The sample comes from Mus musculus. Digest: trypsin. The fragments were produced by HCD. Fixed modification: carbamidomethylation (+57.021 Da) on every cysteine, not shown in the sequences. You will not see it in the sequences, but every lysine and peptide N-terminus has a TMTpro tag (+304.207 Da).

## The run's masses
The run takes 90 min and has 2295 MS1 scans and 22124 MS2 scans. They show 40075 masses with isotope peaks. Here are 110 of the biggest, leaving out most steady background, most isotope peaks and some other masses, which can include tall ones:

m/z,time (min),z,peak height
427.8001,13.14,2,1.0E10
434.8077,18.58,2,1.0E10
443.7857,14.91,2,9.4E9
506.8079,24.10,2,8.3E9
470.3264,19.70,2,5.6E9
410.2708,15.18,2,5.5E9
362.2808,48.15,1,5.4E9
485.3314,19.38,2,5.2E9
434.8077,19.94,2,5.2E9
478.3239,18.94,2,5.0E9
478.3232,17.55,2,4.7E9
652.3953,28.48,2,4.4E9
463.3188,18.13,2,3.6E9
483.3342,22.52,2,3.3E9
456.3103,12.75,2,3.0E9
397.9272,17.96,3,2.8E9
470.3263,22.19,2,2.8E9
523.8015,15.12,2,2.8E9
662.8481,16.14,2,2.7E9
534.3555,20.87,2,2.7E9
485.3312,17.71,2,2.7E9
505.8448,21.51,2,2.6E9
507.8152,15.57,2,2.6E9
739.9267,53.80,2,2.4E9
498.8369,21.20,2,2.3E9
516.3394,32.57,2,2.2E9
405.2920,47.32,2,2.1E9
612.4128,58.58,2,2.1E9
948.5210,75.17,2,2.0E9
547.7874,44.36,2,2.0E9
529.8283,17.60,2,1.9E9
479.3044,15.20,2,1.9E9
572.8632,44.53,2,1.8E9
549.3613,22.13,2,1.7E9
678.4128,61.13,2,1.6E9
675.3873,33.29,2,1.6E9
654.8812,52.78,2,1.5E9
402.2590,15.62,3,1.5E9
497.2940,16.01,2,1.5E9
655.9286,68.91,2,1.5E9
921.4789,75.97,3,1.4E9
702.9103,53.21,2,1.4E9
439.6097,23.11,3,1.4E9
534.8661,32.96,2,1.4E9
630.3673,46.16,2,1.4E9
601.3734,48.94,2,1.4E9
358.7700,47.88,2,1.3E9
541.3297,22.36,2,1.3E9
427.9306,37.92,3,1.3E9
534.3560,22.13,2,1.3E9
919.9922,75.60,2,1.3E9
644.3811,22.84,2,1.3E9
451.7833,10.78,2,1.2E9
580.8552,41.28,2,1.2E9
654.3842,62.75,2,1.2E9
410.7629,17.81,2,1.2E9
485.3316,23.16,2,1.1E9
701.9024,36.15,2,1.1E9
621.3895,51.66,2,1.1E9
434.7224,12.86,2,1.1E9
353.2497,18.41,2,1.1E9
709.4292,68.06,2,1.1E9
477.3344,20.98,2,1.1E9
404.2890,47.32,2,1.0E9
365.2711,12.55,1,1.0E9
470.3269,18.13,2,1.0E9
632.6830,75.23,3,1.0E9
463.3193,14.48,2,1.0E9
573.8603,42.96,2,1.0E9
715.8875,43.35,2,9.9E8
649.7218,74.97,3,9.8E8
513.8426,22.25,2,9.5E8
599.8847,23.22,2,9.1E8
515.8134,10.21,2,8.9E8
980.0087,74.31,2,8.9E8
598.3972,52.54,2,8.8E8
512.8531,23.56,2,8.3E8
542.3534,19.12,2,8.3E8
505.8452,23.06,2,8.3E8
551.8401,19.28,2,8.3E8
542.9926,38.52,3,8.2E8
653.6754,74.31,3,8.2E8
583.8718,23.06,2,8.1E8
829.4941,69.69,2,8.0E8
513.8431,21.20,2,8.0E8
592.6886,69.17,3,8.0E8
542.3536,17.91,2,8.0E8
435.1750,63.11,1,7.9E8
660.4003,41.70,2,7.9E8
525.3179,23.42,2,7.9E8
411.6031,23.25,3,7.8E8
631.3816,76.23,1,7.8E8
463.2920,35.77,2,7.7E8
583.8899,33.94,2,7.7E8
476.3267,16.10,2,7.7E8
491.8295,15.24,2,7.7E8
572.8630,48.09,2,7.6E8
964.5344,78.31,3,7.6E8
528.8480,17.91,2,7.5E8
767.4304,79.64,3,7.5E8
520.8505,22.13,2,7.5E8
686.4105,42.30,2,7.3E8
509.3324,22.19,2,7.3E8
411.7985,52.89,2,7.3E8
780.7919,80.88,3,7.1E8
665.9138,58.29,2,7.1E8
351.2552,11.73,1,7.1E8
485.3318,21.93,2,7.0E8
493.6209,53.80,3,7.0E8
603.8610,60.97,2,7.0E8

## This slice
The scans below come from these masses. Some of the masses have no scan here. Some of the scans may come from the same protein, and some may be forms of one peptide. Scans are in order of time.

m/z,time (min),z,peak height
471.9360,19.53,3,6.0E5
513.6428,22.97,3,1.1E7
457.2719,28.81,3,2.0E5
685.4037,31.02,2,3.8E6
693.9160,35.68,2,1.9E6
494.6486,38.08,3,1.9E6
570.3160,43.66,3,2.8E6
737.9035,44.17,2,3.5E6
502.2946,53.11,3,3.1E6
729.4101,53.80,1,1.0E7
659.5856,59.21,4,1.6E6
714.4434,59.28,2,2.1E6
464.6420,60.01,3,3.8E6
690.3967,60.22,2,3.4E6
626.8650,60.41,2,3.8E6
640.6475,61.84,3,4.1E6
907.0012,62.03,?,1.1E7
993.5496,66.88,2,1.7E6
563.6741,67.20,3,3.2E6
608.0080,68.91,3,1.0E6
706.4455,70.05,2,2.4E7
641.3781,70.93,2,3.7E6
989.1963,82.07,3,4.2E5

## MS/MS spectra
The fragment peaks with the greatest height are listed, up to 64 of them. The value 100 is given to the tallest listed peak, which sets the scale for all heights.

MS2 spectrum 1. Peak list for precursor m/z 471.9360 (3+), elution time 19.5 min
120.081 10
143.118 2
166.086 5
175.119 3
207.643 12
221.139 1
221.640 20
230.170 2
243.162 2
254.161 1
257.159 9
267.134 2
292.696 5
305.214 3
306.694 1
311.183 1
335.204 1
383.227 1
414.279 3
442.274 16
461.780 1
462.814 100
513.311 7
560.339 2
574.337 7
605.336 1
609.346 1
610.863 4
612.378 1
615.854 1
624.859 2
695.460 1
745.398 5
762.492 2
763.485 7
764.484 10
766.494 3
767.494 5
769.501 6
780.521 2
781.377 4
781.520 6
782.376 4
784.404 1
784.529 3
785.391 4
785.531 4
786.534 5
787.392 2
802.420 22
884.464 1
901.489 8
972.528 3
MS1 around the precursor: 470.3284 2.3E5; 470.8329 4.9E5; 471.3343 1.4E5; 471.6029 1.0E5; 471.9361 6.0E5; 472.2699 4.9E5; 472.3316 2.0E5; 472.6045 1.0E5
Ion assignments: y1 = 166.086, y2 = 267.134, y6 = 745.398, y7 = 802.420, y8 = 901.489, y9 = 972.528, b1 = 442.274, b1²⁺ = 221.640, b2 = 513.311, b2²⁺ = 257.159, b3 = 612.378, b3²⁺ = 306.694, b4²⁺ = 335.204, b6²⁺ = 461.780, b8²⁺ = 574.337, b9²⁺ = 624.859, y7-H2O = 784.404, y7-NH3 = 785.391, y8-NH3 = 884.464, b9-H2O²⁺ = 615.854, a1 = 414.279, internal GPR = 311.183, immonium F = 120.081, intact tag = 305.214
Hits: {"HAVGPRPQTF": "almost certain, 99%"}
Source protein: Protein kinase C epsilon type (Prkce, P16054)

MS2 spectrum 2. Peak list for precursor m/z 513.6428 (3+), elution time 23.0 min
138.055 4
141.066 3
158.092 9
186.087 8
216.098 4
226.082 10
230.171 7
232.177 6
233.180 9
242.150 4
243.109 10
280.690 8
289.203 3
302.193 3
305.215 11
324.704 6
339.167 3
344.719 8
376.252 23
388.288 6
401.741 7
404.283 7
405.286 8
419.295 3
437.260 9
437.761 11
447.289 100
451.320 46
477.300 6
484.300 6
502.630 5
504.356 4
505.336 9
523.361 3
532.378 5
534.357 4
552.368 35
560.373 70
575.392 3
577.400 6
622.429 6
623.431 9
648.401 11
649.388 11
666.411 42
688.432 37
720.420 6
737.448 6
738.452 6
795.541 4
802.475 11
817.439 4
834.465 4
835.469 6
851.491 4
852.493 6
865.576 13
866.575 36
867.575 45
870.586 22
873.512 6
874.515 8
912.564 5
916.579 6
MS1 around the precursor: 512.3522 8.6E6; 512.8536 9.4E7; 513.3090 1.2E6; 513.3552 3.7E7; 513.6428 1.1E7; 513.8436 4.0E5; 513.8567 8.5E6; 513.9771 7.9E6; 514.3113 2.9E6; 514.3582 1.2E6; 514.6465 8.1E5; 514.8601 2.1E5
Ion assignments: y1 = 451.320, y2 = 552.368, y3 = 666.411, y4 = 737.448, y5 = 851.491, b1 = 376.252, b2 = 447.289, b3 = 560.373, b4 = 688.432, b5 = 802.475, b6 = 873.512, y2-H2O = 534.357, y3-H2O = 648.401, y3-NH3 = 649.388, y3-H2O²⁺ = 324.704, y4-NH3 = 720.420, y5-NH3 = 834.465, a2 = 419.295, a3 = 532.378, internal NA-CO = 158.092, internal NA = 186.087, internal NT = 216.098, internal LQ = 242.150, internal QN = 243.109, intact tag = 305.215
Hits: {"AALQNANTK": "almost certain, 99%"}
Source protein: E3 ubiquitin-protein ligase UBR4 (Ubr4, A2AN08)

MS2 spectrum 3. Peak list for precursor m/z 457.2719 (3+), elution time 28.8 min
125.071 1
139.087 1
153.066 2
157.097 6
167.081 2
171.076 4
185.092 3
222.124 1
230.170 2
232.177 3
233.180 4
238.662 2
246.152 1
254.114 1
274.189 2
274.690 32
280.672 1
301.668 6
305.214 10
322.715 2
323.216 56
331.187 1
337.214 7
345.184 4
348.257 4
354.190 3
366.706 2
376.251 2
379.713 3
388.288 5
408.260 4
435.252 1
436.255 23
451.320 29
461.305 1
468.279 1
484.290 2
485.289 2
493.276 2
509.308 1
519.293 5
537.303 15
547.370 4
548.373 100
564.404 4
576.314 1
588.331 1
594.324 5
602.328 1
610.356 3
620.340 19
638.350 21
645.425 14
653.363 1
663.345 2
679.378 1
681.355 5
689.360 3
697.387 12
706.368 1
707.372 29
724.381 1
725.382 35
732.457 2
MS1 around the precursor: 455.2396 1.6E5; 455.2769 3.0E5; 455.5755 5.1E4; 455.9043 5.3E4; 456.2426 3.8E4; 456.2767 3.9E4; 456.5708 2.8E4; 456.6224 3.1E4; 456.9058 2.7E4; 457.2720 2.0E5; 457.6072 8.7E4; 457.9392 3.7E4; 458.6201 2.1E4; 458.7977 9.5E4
Ion assignments: y1 = 451.320, y2 = 548.373, y2²⁺ = 274.690, y3 = 645.425, y3²⁺ = 323.216, y4 = 732.457, b1 = 436.255, b2 = 537.303, b3 = 638.350, b4 = 725.382, b2-H2O = 519.293, b3-H2O = 620.340, b4-H2O = 707.372, a1 = 408.260, a2 = 509.308, a3 = 610.356, a4 = 697.387, internal SP-CO = 157.097, internal SP-H2O = 167.081, internal SP = 185.092, intact tag = 305.214
Hits: {"MTTSPPK": "almost certain, 98%"}
Source protein: E3 ubiquitin-protein ligase UBR4 (Ubr4, A2AN08)

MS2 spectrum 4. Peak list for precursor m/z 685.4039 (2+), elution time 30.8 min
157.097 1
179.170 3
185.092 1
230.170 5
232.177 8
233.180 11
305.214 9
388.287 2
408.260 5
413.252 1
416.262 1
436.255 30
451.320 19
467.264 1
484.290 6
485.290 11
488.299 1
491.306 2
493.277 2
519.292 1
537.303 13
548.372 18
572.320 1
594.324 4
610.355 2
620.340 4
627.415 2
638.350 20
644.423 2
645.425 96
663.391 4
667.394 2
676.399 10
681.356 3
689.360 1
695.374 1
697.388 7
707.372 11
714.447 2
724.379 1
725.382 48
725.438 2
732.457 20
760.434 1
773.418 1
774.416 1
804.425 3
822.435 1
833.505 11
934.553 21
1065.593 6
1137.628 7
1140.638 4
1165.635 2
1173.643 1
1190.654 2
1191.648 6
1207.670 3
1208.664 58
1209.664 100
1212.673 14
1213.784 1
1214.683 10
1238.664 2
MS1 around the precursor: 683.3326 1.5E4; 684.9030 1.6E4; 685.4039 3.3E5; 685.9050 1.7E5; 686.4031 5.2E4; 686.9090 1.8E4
The same neutral mass as scan 3, at another charge, but 2 min later. Shared peaks include scan 3's b1, b2, b3, b4, y1, y2, y3 and y4.
Ion assignments: y1 = 451.320, y2 = 548.372, y3 = 645.425, y4 = 732.457, y5 = 833.505, y6 = 934.553, b1 = 436.255, b2 = 537.303, b3 = 638.350, b4 = 725.382, b5 = 822.435, y3-H2O = 627.415, y4-H2O = 714.447, b2-H2O = 519.292, b3-H2O = 620.340, b4-H2O = 707.372, b5-H2O = 804.425, a1 = 408.260, a3 = 610.355, a4 = 697.388, precursor-H2O²⁺ = 676.399, internal SP-CO = 157.097, internal SP = 185.092, intact tag = 305.214
Hits: {"MTTSPPK": "almost certain, 99%"}
Source protein: E3 ubiquitin-protein ligase UBR4 (Ubr4, A2AN08)

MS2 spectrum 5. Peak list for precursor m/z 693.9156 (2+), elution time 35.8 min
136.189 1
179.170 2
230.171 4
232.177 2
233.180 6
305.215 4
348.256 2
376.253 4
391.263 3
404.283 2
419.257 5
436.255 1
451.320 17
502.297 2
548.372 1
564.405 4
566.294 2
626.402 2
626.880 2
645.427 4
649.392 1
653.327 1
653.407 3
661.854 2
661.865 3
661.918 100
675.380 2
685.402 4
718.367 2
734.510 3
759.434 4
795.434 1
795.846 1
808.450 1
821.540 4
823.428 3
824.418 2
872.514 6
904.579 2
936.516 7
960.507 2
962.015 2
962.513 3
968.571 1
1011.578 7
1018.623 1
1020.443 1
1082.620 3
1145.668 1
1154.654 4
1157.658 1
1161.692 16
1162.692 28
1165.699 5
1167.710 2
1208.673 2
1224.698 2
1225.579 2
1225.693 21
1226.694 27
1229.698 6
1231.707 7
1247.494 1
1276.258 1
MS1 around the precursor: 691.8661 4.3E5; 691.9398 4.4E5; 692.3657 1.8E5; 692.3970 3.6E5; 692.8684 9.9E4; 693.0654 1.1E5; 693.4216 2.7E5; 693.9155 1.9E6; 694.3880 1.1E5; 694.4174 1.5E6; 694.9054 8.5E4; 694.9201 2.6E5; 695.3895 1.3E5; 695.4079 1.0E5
Ion assignments: y1 = 451.320, y2 = 564.405, y4 = 734.510, y5 = 821.540, y6 = 968.571, b1 = 419.257, b2 = 566.294, b3 = 653.327, b5 = 823.428, b6 = 936.516, y6-CH4SO = 904.579, b2-CH4SO = 502.297, b5-CH4SO = 759.434, b6-CH4SO = 872.514, a1 = 391.263, a5 = 795.434, precursor-CH4SO²⁺ = 661.918, precursor-NH3²⁺ = 685.402, intact tag = 305.215
Hits: {"NM(ox)SGLIK": "highly likely, 90%"}
Source protein: Focadhesin (Focad, A2AKG8)

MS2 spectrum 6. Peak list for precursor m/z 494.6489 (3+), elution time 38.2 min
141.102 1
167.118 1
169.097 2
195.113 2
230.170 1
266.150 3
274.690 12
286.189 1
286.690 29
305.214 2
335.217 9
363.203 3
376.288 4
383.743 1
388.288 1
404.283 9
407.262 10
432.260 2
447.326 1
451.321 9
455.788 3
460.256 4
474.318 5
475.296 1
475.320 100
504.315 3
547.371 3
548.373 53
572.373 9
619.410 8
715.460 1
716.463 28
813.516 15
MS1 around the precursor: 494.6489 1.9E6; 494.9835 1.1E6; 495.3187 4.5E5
Ion assignments: y1 = 451.321, y2 = 548.373, y2²⁺ = 274.690, y3 = 619.410, y4 = 716.463, y5 = 813.516, y5²⁺ = 407.262, y6²⁺ = 455.788, y7²⁺ = 504.315, b1 = 404.283, b2 = 475.320, b3 = 572.373, a1 = 376.288, a2 = 447.326, internal AP-CO = 141.102, internal PP-CO = 167.118, internal AP = 169.097, internal PP = 195.113, internal APP = 266.150, internal APPP = 363.203, internal PPPPA = 460.256, intact tag = 305.214
Hits: {"VAPPPPAPK": "almost certain, 99%"}
Source protein: Arf-GAP with GTPase, ANK repeat and PH domain-containing protein 2 (Agap2, Q3UHD9)

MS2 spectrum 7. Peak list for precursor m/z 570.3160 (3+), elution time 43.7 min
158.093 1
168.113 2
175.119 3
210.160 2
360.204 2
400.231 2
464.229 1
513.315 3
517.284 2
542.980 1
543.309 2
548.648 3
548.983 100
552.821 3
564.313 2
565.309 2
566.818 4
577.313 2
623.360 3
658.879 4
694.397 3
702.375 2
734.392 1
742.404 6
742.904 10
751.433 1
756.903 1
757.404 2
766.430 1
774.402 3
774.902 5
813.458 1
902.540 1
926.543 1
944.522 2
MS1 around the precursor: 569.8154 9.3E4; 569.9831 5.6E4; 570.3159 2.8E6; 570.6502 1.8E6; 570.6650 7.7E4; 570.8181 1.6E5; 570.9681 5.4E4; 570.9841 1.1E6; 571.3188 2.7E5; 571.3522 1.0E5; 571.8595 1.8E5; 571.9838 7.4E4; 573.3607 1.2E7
Ion assignments: y1 = 175.119, y4 = 464.229, y5 = 577.313, b3²⁺ = 360.204, b6²⁺ = 517.284, b7²⁺ = 566.818, b8²⁺ = 623.360, b9²⁺ = 658.879, b10²⁺ = 694.397, y1-NH3 = 158.093, y4-CH4SO = 400.231, y5-CH4SO = 513.315, y8-CH4SO = 813.458, y9-CH4SO = 926.543, b3-NH3 = 702.375, precursor-CH4SO³⁺ = 548.983, precursor-H2O³⁺ = 564.313
Hits: {"REELSNVLAAM(ox)R": "almost certain, 99%"}
Source protein: Large ribosomal subunit protein eL36 (Rpl36, P47964)

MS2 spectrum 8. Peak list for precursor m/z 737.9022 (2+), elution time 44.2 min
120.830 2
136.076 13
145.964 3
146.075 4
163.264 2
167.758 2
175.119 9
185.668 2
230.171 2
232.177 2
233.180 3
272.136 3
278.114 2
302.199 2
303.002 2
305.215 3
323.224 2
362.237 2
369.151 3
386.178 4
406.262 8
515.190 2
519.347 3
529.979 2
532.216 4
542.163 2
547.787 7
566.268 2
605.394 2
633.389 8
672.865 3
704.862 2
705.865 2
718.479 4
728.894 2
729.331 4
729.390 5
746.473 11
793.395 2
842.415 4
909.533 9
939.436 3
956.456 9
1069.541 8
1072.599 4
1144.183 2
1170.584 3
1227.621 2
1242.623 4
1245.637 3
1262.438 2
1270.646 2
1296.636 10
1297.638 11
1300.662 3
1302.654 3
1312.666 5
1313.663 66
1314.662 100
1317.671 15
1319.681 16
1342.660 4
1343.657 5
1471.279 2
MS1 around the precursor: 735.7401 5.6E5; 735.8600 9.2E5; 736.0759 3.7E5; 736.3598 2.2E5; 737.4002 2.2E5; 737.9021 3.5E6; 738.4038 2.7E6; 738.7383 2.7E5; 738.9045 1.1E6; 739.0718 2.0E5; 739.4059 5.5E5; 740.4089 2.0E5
Ion assignments: y1 = 175.119, y4 = 566.268, y5 = 729.331, y6 = 842.415, y7 = 956.456, y8 = 1069.541, b1 = 406.262, b2 = 519.347, b3 = 633.389, b4 = 746.473, b5 = 909.533, b6 = 1072.599, y2-NH3 = 272.136, y3-NH3 = 386.178, y7-NH3 = 939.436, a3 = 605.394, a4 = 718.479, precursor-H2O²⁺ = 728.894, precursor-NH3²⁺ = 729.390, immonium Y = 136.076, intact tag = 305.215
Hits: {"TINLYYNNR": "almost certain, 99%"}
Source protein: E3 ubiquitin-protein ligase UBR4 (Ubr4, A2AN08)

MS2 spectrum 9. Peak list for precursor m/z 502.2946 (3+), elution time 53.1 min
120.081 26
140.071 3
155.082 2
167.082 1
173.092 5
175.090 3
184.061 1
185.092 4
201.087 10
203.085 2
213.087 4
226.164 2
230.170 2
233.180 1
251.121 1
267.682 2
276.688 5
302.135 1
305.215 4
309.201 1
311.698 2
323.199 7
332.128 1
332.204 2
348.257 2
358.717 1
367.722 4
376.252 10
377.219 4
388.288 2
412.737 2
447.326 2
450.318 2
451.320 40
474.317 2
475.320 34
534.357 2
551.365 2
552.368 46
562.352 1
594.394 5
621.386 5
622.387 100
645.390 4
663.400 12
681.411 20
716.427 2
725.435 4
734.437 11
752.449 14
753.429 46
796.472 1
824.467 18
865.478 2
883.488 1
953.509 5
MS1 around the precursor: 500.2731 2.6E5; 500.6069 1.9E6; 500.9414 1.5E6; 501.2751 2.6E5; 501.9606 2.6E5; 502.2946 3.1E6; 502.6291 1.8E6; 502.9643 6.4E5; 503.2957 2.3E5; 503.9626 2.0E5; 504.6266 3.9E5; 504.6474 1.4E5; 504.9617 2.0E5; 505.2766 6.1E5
Ion assignments: y1 = 451.320, y1²⁺ = 226.164, y2 = 552.368, y2²⁺ = 276.688, y3 = 681.411, y4 = 752.449, y5 = 883.488, b1 = 376.252, b2 = 475.320, b3 = 622.387, b4 = 753.429, b5 = 824.467, b6 = 953.509, y2-H2O = 534.357, y2-H2O²⁺ = 267.682, y3-H2O = 663.400, y3-H2O²⁺ = 332.204, y4-H2O = 734.437, y4-H2O²⁺ = 367.722, y5-H2O = 865.478, a1 = 348.257, a2 = 447.326, a3 = 594.394, a4 = 725.435, a5 = 796.472, internal AE-CO = 173.092, internal MA-CO = 175.090, internal AE = 201.087, internal MA = 203.085, internal AET = 302.135, internal MAE = 332.128, immonium F = 120.081, intact tag = 305.215
Hits: {"AVFMAETK": "almost certain, 99%"}
Source protein: Argininosuccinate lyase (Asl, Q91YI0)

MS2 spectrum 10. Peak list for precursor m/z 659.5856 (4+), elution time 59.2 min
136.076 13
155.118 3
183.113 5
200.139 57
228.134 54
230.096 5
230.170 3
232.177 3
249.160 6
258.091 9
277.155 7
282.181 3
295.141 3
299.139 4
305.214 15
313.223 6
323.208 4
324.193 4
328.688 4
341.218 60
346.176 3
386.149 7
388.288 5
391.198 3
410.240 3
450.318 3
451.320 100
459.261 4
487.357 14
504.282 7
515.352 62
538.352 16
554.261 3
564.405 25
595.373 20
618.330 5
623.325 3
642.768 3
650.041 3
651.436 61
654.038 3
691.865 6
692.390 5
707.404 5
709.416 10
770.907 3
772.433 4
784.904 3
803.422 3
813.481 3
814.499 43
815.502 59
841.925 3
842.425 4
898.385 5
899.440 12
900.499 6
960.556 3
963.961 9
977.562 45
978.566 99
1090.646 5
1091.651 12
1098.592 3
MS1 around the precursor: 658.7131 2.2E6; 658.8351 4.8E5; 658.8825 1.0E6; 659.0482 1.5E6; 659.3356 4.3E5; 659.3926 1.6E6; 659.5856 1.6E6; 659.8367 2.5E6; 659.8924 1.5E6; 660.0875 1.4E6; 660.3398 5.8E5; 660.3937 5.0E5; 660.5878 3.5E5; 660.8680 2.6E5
Ion assignments: y1 = 451.320, y2 = 538.352, y3 = 595.373, y4 = 709.416, b2 = 515.352, b4 = 772.433, b5 = 900.499, b7 = 1098.592, b8²⁺ = 618.330, b9²⁺ = 691.865, b10²⁺ = 784.904, b11²⁺ = 841.925, b12²⁺ = 899.440, b13²⁺ = 963.961, y4-NH3 = 692.390, a2 = 487.357, internal PCQ = 386.149, intact tag = 305.214, b11²⁺ isotope = 842.425
Hits: {"PIPCQPTHFWNDENGSK": "almost certain, 99%"}
Source protein: Acetoacetyl-CoA synthetase (Aacs, Q9D2R0)

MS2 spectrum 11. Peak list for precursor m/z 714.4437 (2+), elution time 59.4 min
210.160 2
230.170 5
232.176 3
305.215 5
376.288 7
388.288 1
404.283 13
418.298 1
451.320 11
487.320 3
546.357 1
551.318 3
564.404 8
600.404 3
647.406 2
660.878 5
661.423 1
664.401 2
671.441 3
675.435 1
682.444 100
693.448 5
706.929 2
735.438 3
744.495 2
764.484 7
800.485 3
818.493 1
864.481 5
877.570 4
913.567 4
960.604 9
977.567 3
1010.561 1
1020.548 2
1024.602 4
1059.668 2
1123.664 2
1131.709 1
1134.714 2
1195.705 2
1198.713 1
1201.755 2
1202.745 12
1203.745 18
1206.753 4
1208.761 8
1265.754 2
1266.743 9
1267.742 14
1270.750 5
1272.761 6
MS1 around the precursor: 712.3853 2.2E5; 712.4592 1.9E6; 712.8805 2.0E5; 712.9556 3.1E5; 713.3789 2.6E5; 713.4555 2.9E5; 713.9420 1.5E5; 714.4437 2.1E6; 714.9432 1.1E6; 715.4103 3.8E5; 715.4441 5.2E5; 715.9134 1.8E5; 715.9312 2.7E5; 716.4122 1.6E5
Ion assignments: y1 = 451.320, y2 = 564.404, y3 = 693.448, y4 = 764.484, y5 = 877.570, y6 = 1024.602, b1 = 404.283, b2 = 551.318, b3 = 664.401, b4 = 735.438, b5 = 864.481, b6 = 977.567, y3-H2O = 675.435, y6-CH4SO = 960.604, b2-CH4SO = 487.320, b3-CH4SO = 600.404, b4-CH4SO = 671.441, b5-CH4SO = 800.485, b6-CH4SO = 913.567, a1 = 376.288, precursor-CH4SO²⁺ = 682.444, intact tag = 305.215
Hits: {"VM(ox)LAELK": "almost certain, 99%"}
Source protein: Protein kinase C epsilon type (Prkce, P16054)

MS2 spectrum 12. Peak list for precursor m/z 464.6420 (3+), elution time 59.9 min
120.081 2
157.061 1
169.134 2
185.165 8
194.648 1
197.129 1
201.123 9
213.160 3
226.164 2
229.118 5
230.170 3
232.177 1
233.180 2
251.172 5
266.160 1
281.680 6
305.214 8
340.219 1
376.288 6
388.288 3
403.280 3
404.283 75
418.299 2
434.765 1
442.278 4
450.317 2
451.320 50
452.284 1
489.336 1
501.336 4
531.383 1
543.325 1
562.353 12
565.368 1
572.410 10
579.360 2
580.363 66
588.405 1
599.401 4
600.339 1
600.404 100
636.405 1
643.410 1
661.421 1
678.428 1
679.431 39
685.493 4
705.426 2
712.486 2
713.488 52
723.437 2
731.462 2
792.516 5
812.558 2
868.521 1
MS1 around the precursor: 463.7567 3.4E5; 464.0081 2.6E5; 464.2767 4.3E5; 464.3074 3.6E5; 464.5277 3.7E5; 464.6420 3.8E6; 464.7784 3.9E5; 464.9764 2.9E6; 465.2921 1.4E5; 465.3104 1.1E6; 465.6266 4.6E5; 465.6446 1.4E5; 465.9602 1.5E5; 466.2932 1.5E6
Ion assignments: y1 = 451.320, y1²⁺ = 226.164, y2 = 580.363, y3 = 679.431, y3²⁺ = 340.219, y4 = 792.516, b1 = 404.283, b2 = 501.336, b3 = 600.404, b4 = 713.488, b5 = 812.558, y2-H2O = 562.353, y2-H2O²⁺ = 281.680, y3-H2O = 661.421, a1 = 376.288, a3 = 572.410, a4 = 685.493, internal PV-CO = 169.134, internal VI-CO = 185.165, internal PV = 197.129, internal VE-CO = 201.123, internal VI = 213.160, internal VE = 229.118, intact tag = 305.214
Hits: {"VPVIVEK": "almost certain, 99%"}
Source protein: Gamma-aminobutyric acid receptor-associated protein-like 1 (Gabarapl1, Q8R3R8) (or a close relative)

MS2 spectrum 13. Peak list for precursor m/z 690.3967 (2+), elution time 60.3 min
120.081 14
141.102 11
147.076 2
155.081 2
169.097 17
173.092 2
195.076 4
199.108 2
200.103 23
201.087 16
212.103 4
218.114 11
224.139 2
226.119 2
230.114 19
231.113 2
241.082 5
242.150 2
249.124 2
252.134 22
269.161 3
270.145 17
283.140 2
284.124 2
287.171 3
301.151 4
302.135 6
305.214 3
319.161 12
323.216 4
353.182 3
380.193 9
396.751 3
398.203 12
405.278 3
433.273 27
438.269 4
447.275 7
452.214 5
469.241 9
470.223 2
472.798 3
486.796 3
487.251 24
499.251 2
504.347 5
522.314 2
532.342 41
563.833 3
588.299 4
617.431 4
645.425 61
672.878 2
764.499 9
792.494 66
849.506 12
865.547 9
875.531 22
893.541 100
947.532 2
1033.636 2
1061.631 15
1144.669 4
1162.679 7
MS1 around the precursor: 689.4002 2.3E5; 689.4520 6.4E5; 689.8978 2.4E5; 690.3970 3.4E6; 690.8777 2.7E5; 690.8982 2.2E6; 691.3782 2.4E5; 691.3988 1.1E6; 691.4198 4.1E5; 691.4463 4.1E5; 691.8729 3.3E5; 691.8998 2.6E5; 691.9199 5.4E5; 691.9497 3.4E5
Ion assignments: y2 = 218.114, y3 = 319.161, y5 = 487.251, y6 = 588.299, b1 = 433.273, b2 = 532.342, b3 = 645.425, b4 = 792.494, b5 = 893.541, b7 = 1061.631, b8 = 1162.679, y2-H2O = 200.103, y2-NH3 = 201.087, y3-H2O = 301.151, y3-NH3 = 302.135, y5-H2O = 469.241, y5-NH3 = 470.223, b5-H2O = 875.531, b8-H2O = 1144.669, a1 = 405.278, a2 = 504.347, a3 = 617.431, a4 = 764.499, a5 = 865.547, a7 = 1033.636, internal PA-CO = 141.102, internal AT-H2O = 155.081, internal PA = 169.097, internal AT = 173.092, internal TP = 199.108, internal TQ-H2O = 212.103, internal TQ = 230.114, internal FT-H2O = 231.113, internal FT = 249.124, internal TPA-H2O = 252.134, internal TPA = 270.145, internal PATQ = 398.203, immonium F = 120.081, intact tag = 305.214
Hits: {"QVLFTPATQA": "almost certain, 99%"}
Source protein: E3 ubiquitin-protein ligase UBR4 (Ubr4, A2AN08)

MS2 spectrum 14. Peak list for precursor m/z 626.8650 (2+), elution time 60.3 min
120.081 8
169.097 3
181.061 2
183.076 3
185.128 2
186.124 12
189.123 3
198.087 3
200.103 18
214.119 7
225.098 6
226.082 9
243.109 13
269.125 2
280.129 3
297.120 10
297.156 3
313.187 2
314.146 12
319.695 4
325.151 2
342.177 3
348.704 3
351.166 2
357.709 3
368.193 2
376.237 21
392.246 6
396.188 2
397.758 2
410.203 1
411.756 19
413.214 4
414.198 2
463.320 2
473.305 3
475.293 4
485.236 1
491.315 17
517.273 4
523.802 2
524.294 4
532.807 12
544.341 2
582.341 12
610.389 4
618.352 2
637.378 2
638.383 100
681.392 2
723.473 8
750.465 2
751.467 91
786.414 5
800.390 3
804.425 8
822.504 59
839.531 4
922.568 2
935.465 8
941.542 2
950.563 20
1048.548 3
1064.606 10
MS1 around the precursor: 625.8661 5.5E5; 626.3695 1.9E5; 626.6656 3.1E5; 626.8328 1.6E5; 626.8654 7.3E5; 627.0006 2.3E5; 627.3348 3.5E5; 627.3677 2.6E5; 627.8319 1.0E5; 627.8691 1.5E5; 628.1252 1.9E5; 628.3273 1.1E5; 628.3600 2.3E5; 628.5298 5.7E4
Ion assignments: y2 = 189.123, b1 = 392.246, b2 = 491.315, b3 = 638.383, b4 = 751.467, b5 = 822.504, b6 = 950.563, b7 = 1064.606, y4-H2O = 413.214, y4-NH3 = 414.198, y5-NH3 = 485.236, b2-H2O = 473.305, a2 = 463.320, a3 = 610.389, a4 = 723.473, a6 = 922.568, precursor-NH3²⁺ = 618.352, internal IA = 185.128, internal NV-CO = 186.124, internal AQ = 200.103, internal NV = 214.119, internal QN = 243.109, internal IAQ = 313.187, internal AQN = 314.146, internal QNV = 342.177, immonium F = 120.081
Hits: {"SVFIAQNVA": "almost certain, 99%"}
Source protein: E3 ubiquitin-protein ligase UBR4 (Ubr4, A2AN08)

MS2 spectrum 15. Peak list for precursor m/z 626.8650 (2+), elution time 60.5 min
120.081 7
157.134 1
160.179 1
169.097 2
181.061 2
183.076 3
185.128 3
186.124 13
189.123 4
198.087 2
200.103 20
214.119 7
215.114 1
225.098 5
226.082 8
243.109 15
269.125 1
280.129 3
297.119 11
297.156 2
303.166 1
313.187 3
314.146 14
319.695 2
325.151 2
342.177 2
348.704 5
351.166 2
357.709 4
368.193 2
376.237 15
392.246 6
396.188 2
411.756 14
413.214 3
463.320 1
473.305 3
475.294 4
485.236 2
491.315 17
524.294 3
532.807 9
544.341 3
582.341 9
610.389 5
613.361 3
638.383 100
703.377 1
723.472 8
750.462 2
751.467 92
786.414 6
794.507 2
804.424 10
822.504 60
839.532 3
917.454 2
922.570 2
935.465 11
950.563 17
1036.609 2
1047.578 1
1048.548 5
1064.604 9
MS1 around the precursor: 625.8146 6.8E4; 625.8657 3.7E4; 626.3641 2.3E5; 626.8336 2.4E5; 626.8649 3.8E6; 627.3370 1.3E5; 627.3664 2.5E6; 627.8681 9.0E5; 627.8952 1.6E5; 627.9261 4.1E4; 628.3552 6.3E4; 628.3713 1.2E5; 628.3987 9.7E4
Same precursor as scan 14 and at about the same time. Recurring here: that scan's b1, b2, b3, b4, b5, b6, b7 and y2.
Ion assignments: y2 = 189.123, y3 = 303.166, b1 = 392.246, b2 = 491.315, b3 = 638.383, b4 = 751.467, b5 = 822.504, b6 = 950.563, b7 = 1064.604, y4-H2O = 413.214, y5-NH3 = 485.236, b2-H2O = 473.305, b7-NH3 = 1047.578, a2 = 463.320, a3 = 610.389, a4 = 723.472, a5 = 794.507, a6 = 922.570, a7 = 1036.609, internal IA-CO = 157.134, internal IA = 185.128, internal NV-CO = 186.124, internal AQ = 200.103, internal NV = 214.119, internal QN-CO = 215.114, internal QN = 243.109, internal IAQ = 313.187, internal AQN = 314.146, internal QNV = 342.177, immonium F = 120.081
Hits: {"SVFIAQNVA": "almost certain, 99%"}
Source protein: E3 ubiquitin-protein ligase UBR4 (Ubr4, A2AN08)

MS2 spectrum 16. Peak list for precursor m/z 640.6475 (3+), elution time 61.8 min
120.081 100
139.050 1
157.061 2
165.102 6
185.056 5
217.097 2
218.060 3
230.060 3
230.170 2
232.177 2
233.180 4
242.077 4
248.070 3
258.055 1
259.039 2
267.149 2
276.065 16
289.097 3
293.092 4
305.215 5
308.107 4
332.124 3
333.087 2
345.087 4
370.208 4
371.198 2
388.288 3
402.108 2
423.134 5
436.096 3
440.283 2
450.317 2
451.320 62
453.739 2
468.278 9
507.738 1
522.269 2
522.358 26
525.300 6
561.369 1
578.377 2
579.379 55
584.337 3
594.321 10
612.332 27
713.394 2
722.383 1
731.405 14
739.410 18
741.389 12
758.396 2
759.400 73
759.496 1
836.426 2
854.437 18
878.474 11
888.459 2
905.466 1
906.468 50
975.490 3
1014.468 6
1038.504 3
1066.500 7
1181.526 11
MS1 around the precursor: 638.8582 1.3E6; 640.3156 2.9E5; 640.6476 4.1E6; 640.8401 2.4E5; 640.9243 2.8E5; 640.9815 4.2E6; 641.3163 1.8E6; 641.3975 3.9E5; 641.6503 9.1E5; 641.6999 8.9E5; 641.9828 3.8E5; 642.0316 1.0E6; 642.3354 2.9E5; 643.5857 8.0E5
Ion assignments: y1 = 451.320, y2 = 522.358, y3 = 579.379, y4 = 739.410, y4²⁺ = 370.208, y5 = 854.437, y6 = 1014.468, y6²⁺ = 507.738, b1 = 468.278, b2 = 525.300, b3 = 612.332, b4 = 759.400, b5 = 906.468, b6 = 1066.500, b7 = 1181.526, y3-H2O = 561.369, y4-NH3 = 722.383, y5-H2O = 836.426, b3-H2O = 594.321, b4-H2O = 741.389, b5-H2O = 888.459, a1 = 440.283, a3 = 584.337, a4 = 731.405, a5 = 878.474, a6 = 1038.504, internal CG = 218.060, internal CD-CO = 248.070, internal CD = 276.065, internal CGA = 289.097, internal FC = 308.107, internal DCG = 333.087, internal FCD = 423.134, internal CDC = 436.096, immonium F = 120.081, intact tag = 305.215
Hits: {"YGSFFCDCGAK": "almost certain, 99%"}
Source protein: E3 ubiquitin-protein ligase UBR4 (Ubr4, A2AN08)

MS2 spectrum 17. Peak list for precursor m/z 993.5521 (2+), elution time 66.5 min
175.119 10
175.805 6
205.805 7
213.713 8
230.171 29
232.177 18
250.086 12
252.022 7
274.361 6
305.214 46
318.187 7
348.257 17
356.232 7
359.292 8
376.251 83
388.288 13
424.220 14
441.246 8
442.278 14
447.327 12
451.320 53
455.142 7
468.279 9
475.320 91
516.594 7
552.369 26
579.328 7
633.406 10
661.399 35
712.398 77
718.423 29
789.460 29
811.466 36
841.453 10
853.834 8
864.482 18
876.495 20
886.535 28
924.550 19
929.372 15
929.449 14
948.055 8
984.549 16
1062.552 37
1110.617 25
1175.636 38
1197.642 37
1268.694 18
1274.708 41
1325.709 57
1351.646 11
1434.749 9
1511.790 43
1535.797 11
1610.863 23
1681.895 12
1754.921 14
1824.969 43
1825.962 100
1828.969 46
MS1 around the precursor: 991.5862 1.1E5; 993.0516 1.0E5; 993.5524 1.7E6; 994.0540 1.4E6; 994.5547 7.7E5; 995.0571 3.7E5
Ion assignments: y1 = 451.320, y2 = 552.369, y3 = 712.398, y4 = 811.466, y5 = 924.550, y7 = 1110.617, y8 = 1197.642, y9 = 1268.694, y10 = 1325.709, y11 = 1511.790, y12 = 1610.863, b1 = 376.251, b2 = 475.320, b3 = 661.399, b4 = 718.423, b5 = 789.460, b6 = 876.495, b8 = 1062.552, b9 = 1175.636, b10 = 1274.708, b11 = 1434.749, b12 = 1535.797, a1 = 348.257, a2 = 447.327, a3 = 633.406, precursor-H2O²⁺ = 984.549, intact tag = 305.214
Hits: {"AVWGASGELVCTK": "almost certain, 99%"}
Source protein: Acetoacetyl-CoA synthetase (Aacs, Q9D2R0)

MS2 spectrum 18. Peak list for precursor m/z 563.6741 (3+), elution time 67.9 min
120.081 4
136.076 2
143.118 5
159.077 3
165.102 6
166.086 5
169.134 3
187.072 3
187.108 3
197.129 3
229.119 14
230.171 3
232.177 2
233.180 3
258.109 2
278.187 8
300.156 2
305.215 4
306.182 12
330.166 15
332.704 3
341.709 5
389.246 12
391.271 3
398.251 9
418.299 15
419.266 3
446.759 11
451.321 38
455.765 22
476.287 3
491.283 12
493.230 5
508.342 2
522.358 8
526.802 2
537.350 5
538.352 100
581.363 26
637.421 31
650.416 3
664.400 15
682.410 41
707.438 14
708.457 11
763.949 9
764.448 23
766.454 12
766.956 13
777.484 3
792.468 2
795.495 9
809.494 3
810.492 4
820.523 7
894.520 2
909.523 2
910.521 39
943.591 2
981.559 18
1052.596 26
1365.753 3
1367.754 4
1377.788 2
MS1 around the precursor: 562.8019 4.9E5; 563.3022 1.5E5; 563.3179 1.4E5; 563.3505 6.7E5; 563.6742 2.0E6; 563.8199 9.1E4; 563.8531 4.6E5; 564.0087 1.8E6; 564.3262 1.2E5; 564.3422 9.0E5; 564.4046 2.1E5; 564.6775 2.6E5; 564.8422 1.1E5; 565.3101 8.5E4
Ion assignments: y1 = 451.321, y2 = 538.352, y3 = 637.421, y4 = 708.457, y6 = 894.520, b1 = 418.299, b2 = 581.363, b3 = 682.410, b4 = 795.495, b5 = 910.521, b6 = 981.559, b7 = 1052.596, b3-H2O = 664.400, b4-H2O = 777.484, internal DA-CO = 159.077, internal DA = 187.072, internal VS = 187.108, internal LD = 229.119, internal DAA = 258.109, internal LDA = 300.156, internal TLD = 330.166, internal YTLD = 493.230, immonium Y = 136.076, intact tag = 305.215
Hits: {"IYTLDAAVSK": "almost certain, 99%"}
Source protein: E3 ubiquitin-protein ligase UBR4 (Ubr4, A2AN08)

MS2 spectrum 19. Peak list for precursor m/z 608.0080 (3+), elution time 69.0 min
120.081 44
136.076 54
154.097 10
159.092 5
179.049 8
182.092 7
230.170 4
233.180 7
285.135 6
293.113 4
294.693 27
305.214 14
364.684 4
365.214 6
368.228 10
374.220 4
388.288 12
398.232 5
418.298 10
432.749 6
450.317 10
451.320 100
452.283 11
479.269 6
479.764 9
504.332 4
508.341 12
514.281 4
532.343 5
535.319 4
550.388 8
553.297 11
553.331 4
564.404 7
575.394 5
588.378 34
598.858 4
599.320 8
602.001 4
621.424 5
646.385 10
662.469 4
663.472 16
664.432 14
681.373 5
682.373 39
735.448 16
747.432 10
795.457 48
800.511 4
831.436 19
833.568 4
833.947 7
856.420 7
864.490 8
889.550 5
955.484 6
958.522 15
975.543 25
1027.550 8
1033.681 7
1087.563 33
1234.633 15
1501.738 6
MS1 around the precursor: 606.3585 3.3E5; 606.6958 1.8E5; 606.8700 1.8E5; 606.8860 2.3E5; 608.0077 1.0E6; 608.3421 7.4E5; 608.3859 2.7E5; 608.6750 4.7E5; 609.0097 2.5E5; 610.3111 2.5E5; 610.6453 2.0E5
Ion assignments: y1 = 451.320, y2 = 588.378, y2²⁺ = 294.693, y3 = 735.448, y3²⁺ = 368.228, y4 = 864.490, y4²⁺ = 432.749, y5 = 1027.550, y5²⁺ = 514.281, b1 = 452.283, b2 = 553.331, b3 = 682.373, b4 = 795.457, b5 = 958.522, b6 = 1087.563, b7 = 1234.633, b2-H2O = 535.319, precursor-H2O³⁺ = 602.001, internal FH = 285.135, internal YE = 293.113, immonium F = 120.081, immonium Y = 136.076, intact tag = 305.214
Hits: {"FTEIYEFHK": "almost certain, 99%"}
Source protein: Neutrophil cytosol factor 1 (Ncf1, Q09014)

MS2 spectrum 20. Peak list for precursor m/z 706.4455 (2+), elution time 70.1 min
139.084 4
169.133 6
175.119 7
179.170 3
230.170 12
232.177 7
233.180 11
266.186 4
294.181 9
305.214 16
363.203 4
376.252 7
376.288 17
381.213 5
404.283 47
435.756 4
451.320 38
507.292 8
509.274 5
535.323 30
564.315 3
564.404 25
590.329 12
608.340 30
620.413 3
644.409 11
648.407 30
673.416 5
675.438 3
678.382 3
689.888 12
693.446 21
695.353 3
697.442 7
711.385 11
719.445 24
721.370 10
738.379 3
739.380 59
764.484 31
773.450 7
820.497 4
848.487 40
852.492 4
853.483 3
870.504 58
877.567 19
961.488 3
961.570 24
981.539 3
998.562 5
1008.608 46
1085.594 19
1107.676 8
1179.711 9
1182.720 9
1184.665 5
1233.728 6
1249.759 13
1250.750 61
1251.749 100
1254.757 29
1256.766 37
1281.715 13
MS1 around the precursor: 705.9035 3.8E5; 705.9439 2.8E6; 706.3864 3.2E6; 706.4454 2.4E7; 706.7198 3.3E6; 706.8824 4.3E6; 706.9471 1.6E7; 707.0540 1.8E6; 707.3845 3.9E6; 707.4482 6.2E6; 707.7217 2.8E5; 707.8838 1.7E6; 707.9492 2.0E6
Compared with scan 11, the neutral mass is about 16.00 Da lighter. Recurring here: scan 11's b1, y1, y2, y3, y4 and y5. Shifted by that mass: scan 11's b2 to 535.323, b3 to 648.407, b4 to 719.445, b5 to 848.487, b6 to 961.570.
Ion assignments: y1 = 451.320, y2 = 564.404, y3 = 693.446, y4 = 764.484, y5 = 877.567, y6 = 1008.608, b1 = 404.283, b2 = 535.323, b3 = 648.407, b4 = 719.445, b5 = 848.487, b6 = 961.570, y3-H2O = 675.438, a1 = 376.288, a3 = 620.413, a5 = 820.497, precursor-H2O²⁺ = 697.442, intact tag = 305.214
Hits: {"VMLAELK": "almost certain, 99%"}
Source protein: Protein kinase C epsilon type (Prkce, P16054)

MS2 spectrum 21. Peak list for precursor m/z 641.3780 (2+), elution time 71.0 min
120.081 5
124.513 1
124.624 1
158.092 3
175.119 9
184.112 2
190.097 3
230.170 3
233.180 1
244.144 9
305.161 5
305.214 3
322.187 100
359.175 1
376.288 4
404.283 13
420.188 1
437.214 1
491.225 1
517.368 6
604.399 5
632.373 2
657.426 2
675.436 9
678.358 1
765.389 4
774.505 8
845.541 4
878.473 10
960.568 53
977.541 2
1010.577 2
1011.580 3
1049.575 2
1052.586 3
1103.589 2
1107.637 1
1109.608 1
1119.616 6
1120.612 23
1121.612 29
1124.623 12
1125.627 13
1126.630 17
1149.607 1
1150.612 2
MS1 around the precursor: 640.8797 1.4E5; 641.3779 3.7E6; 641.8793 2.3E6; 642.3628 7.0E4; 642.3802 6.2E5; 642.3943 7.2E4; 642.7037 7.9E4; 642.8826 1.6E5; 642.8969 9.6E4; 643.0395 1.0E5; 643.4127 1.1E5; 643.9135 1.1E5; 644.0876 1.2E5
Ion assignments: y1 = 175.119, y2 = 322.187, y3 = 437.214, y6 = 678.358, y7 = 765.389, y8 = 878.473, b1 = 404.283, b2 = 517.368, b3 = 604.399, b4 = 675.436, b5 = 774.505, b6 = 845.541, b7 = 960.568, b8 = 1107.637, y1-NH3 = 158.092, y2-NH3 = 305.161, y3-NH3 = 420.188, y4-NH3 = 491.225, b4-H2O = 657.426, a1 = 376.288, precursor-H2O²⁺ = 632.373, immonium F = 120.081, intact tag = 305.214
Hits: {"VLSAVADFR": "almost certain, 99%"}
Source protein: E3 ubiquitin-protein ligase UBR3 (Ubr3, Q5U430)

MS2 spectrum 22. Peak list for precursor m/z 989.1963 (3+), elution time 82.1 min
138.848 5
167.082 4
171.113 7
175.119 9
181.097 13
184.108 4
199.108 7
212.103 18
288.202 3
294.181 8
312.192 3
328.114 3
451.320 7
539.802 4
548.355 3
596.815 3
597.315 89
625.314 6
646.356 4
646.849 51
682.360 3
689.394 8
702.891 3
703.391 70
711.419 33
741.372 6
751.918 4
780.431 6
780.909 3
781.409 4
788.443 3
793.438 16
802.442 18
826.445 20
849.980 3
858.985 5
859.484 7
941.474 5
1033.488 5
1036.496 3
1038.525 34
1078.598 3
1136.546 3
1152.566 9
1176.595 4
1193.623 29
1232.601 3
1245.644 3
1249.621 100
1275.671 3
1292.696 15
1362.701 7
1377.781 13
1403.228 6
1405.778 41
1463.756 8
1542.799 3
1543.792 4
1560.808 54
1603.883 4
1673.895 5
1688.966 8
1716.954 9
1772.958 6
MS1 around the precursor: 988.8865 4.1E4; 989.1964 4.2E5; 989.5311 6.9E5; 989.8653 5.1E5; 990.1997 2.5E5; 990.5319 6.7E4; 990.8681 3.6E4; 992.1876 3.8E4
Ion assignments: y1 = 175.119, y2 = 288.202, y4 = 548.355, y5 = 711.419, y6 = 826.445, y7 = 941.474, y8 = 1038.525, y9 = 1152.566, y10 = 1249.621, y10²⁺ = 625.314, y11 = 1362.701, y12 = 1463.756, y13 = 1560.808, y13²⁺ = 780.909, y14 = 1673.895, y15 = 1772.958, b6 = 1078.598, b6²⁺ = 539.802, b7 = 1193.623, b7²⁺ = 597.315, b8 = 1292.696, b8²⁺ = 646.849, b9 = 1405.778, b9²⁺ = 703.391, b10²⁺ = 751.918, b11 = 1603.883, b11²⁺ = 802.442, b12 = 1716.954, b12²⁺ = 858.985, y10-NH3 = 1232.601, y13-H2O = 1542.799, y13-NH3 = 1543.792, b7-NH3 = 1176.595, b8-NH3 = 1275.671, b11-H2O²⁺ = 793.438, b12-H2O²⁺ = 849.980, a9 = 1377.781, a12 = 1688.966, internal PT-CO = 171.113, internal PT-H2O = 181.097, internal PN-CO = 184.108, internal PT = 199.108, internal PN = 212.103, internal LPT-H2O = 294.181, internal LPT = 312.192, internal PDD = 328.114, y13²⁺ isotope = 781.409, b12²⁺ isotope = 859.484
Hits: {"FRENVQDVLPTLPNPDDYFLLR": "almost certain, 99%"}
Source protein: SEC14-like protein 2 (Sec14l2, Q99J08)

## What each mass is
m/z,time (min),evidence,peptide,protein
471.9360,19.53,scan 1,HAVGPRPQTF,Prkce
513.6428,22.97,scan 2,AALQNANTK,Ubr4
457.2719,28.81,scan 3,MTTSPPK,Ubr4
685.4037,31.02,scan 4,MTTSPPK,Ubr4
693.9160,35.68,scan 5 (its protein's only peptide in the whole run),NM(ox)SGLIK,Focad (rests on one peptide)
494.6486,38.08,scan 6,VAPPPPAPK,Agap2
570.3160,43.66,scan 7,REELSNVLAAM(ox)R,Rpl36
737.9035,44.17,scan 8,TINLYYNNR,Ubr4
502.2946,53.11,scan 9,AVFMAETK,Asl
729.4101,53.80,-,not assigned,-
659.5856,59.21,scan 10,PIPCQPTHFWNDENGSK,Aacs
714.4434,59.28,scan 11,VM(ox)LAELK,Prkce
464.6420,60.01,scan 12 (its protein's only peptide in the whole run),VPVIVEK,Gabarapl1 (or a close relative) (rests on one peptide)
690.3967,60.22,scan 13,QVLFTPATQA,Ubr4
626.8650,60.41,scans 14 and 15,SVFIAQNVA,Ubr4
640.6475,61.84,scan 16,YGSFFCDCGAK,Ubr4
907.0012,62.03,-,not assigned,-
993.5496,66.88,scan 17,AVWGASGELVCTK,Aacs
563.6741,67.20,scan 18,IYTLDAAVSK,Ubr4
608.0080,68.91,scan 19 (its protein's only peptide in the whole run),FTEIYEFHK,Ncf1 (rests on one peptide)
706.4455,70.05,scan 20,VMLAELK,Prkce
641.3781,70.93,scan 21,VLSAVADFR,Ubr3
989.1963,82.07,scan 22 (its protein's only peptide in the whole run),FRENVQDVLPTLPNPDDYFLLR,Sec14l2 (rests on one peptide)

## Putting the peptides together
- Scans 1, 11 and 20: 2 peptides of Protein kinase C epsilon type (Prkce, P16054). These scans cover residues 27-36 and 422-428 of its 737 residues.
- Scans 2, 3, 4, 8, 13, 14, 15, 16 and 18: 7 peptides of E3 ubiquitin-protein ligase UBR4 (Ubr4, A2AN08). These scans cover residues 237-245, 1120-1129, 1470-1476, 1708-1718, 3586-3594, 4128-4137 and 4904-4912 of its 5180 residues.
- Scans 10 and 17: 2 peptides of Acetoacetyl-CoA synthetase (Aacs, Q9D2R0). These scans cover residues 477-506 of its 672 residues.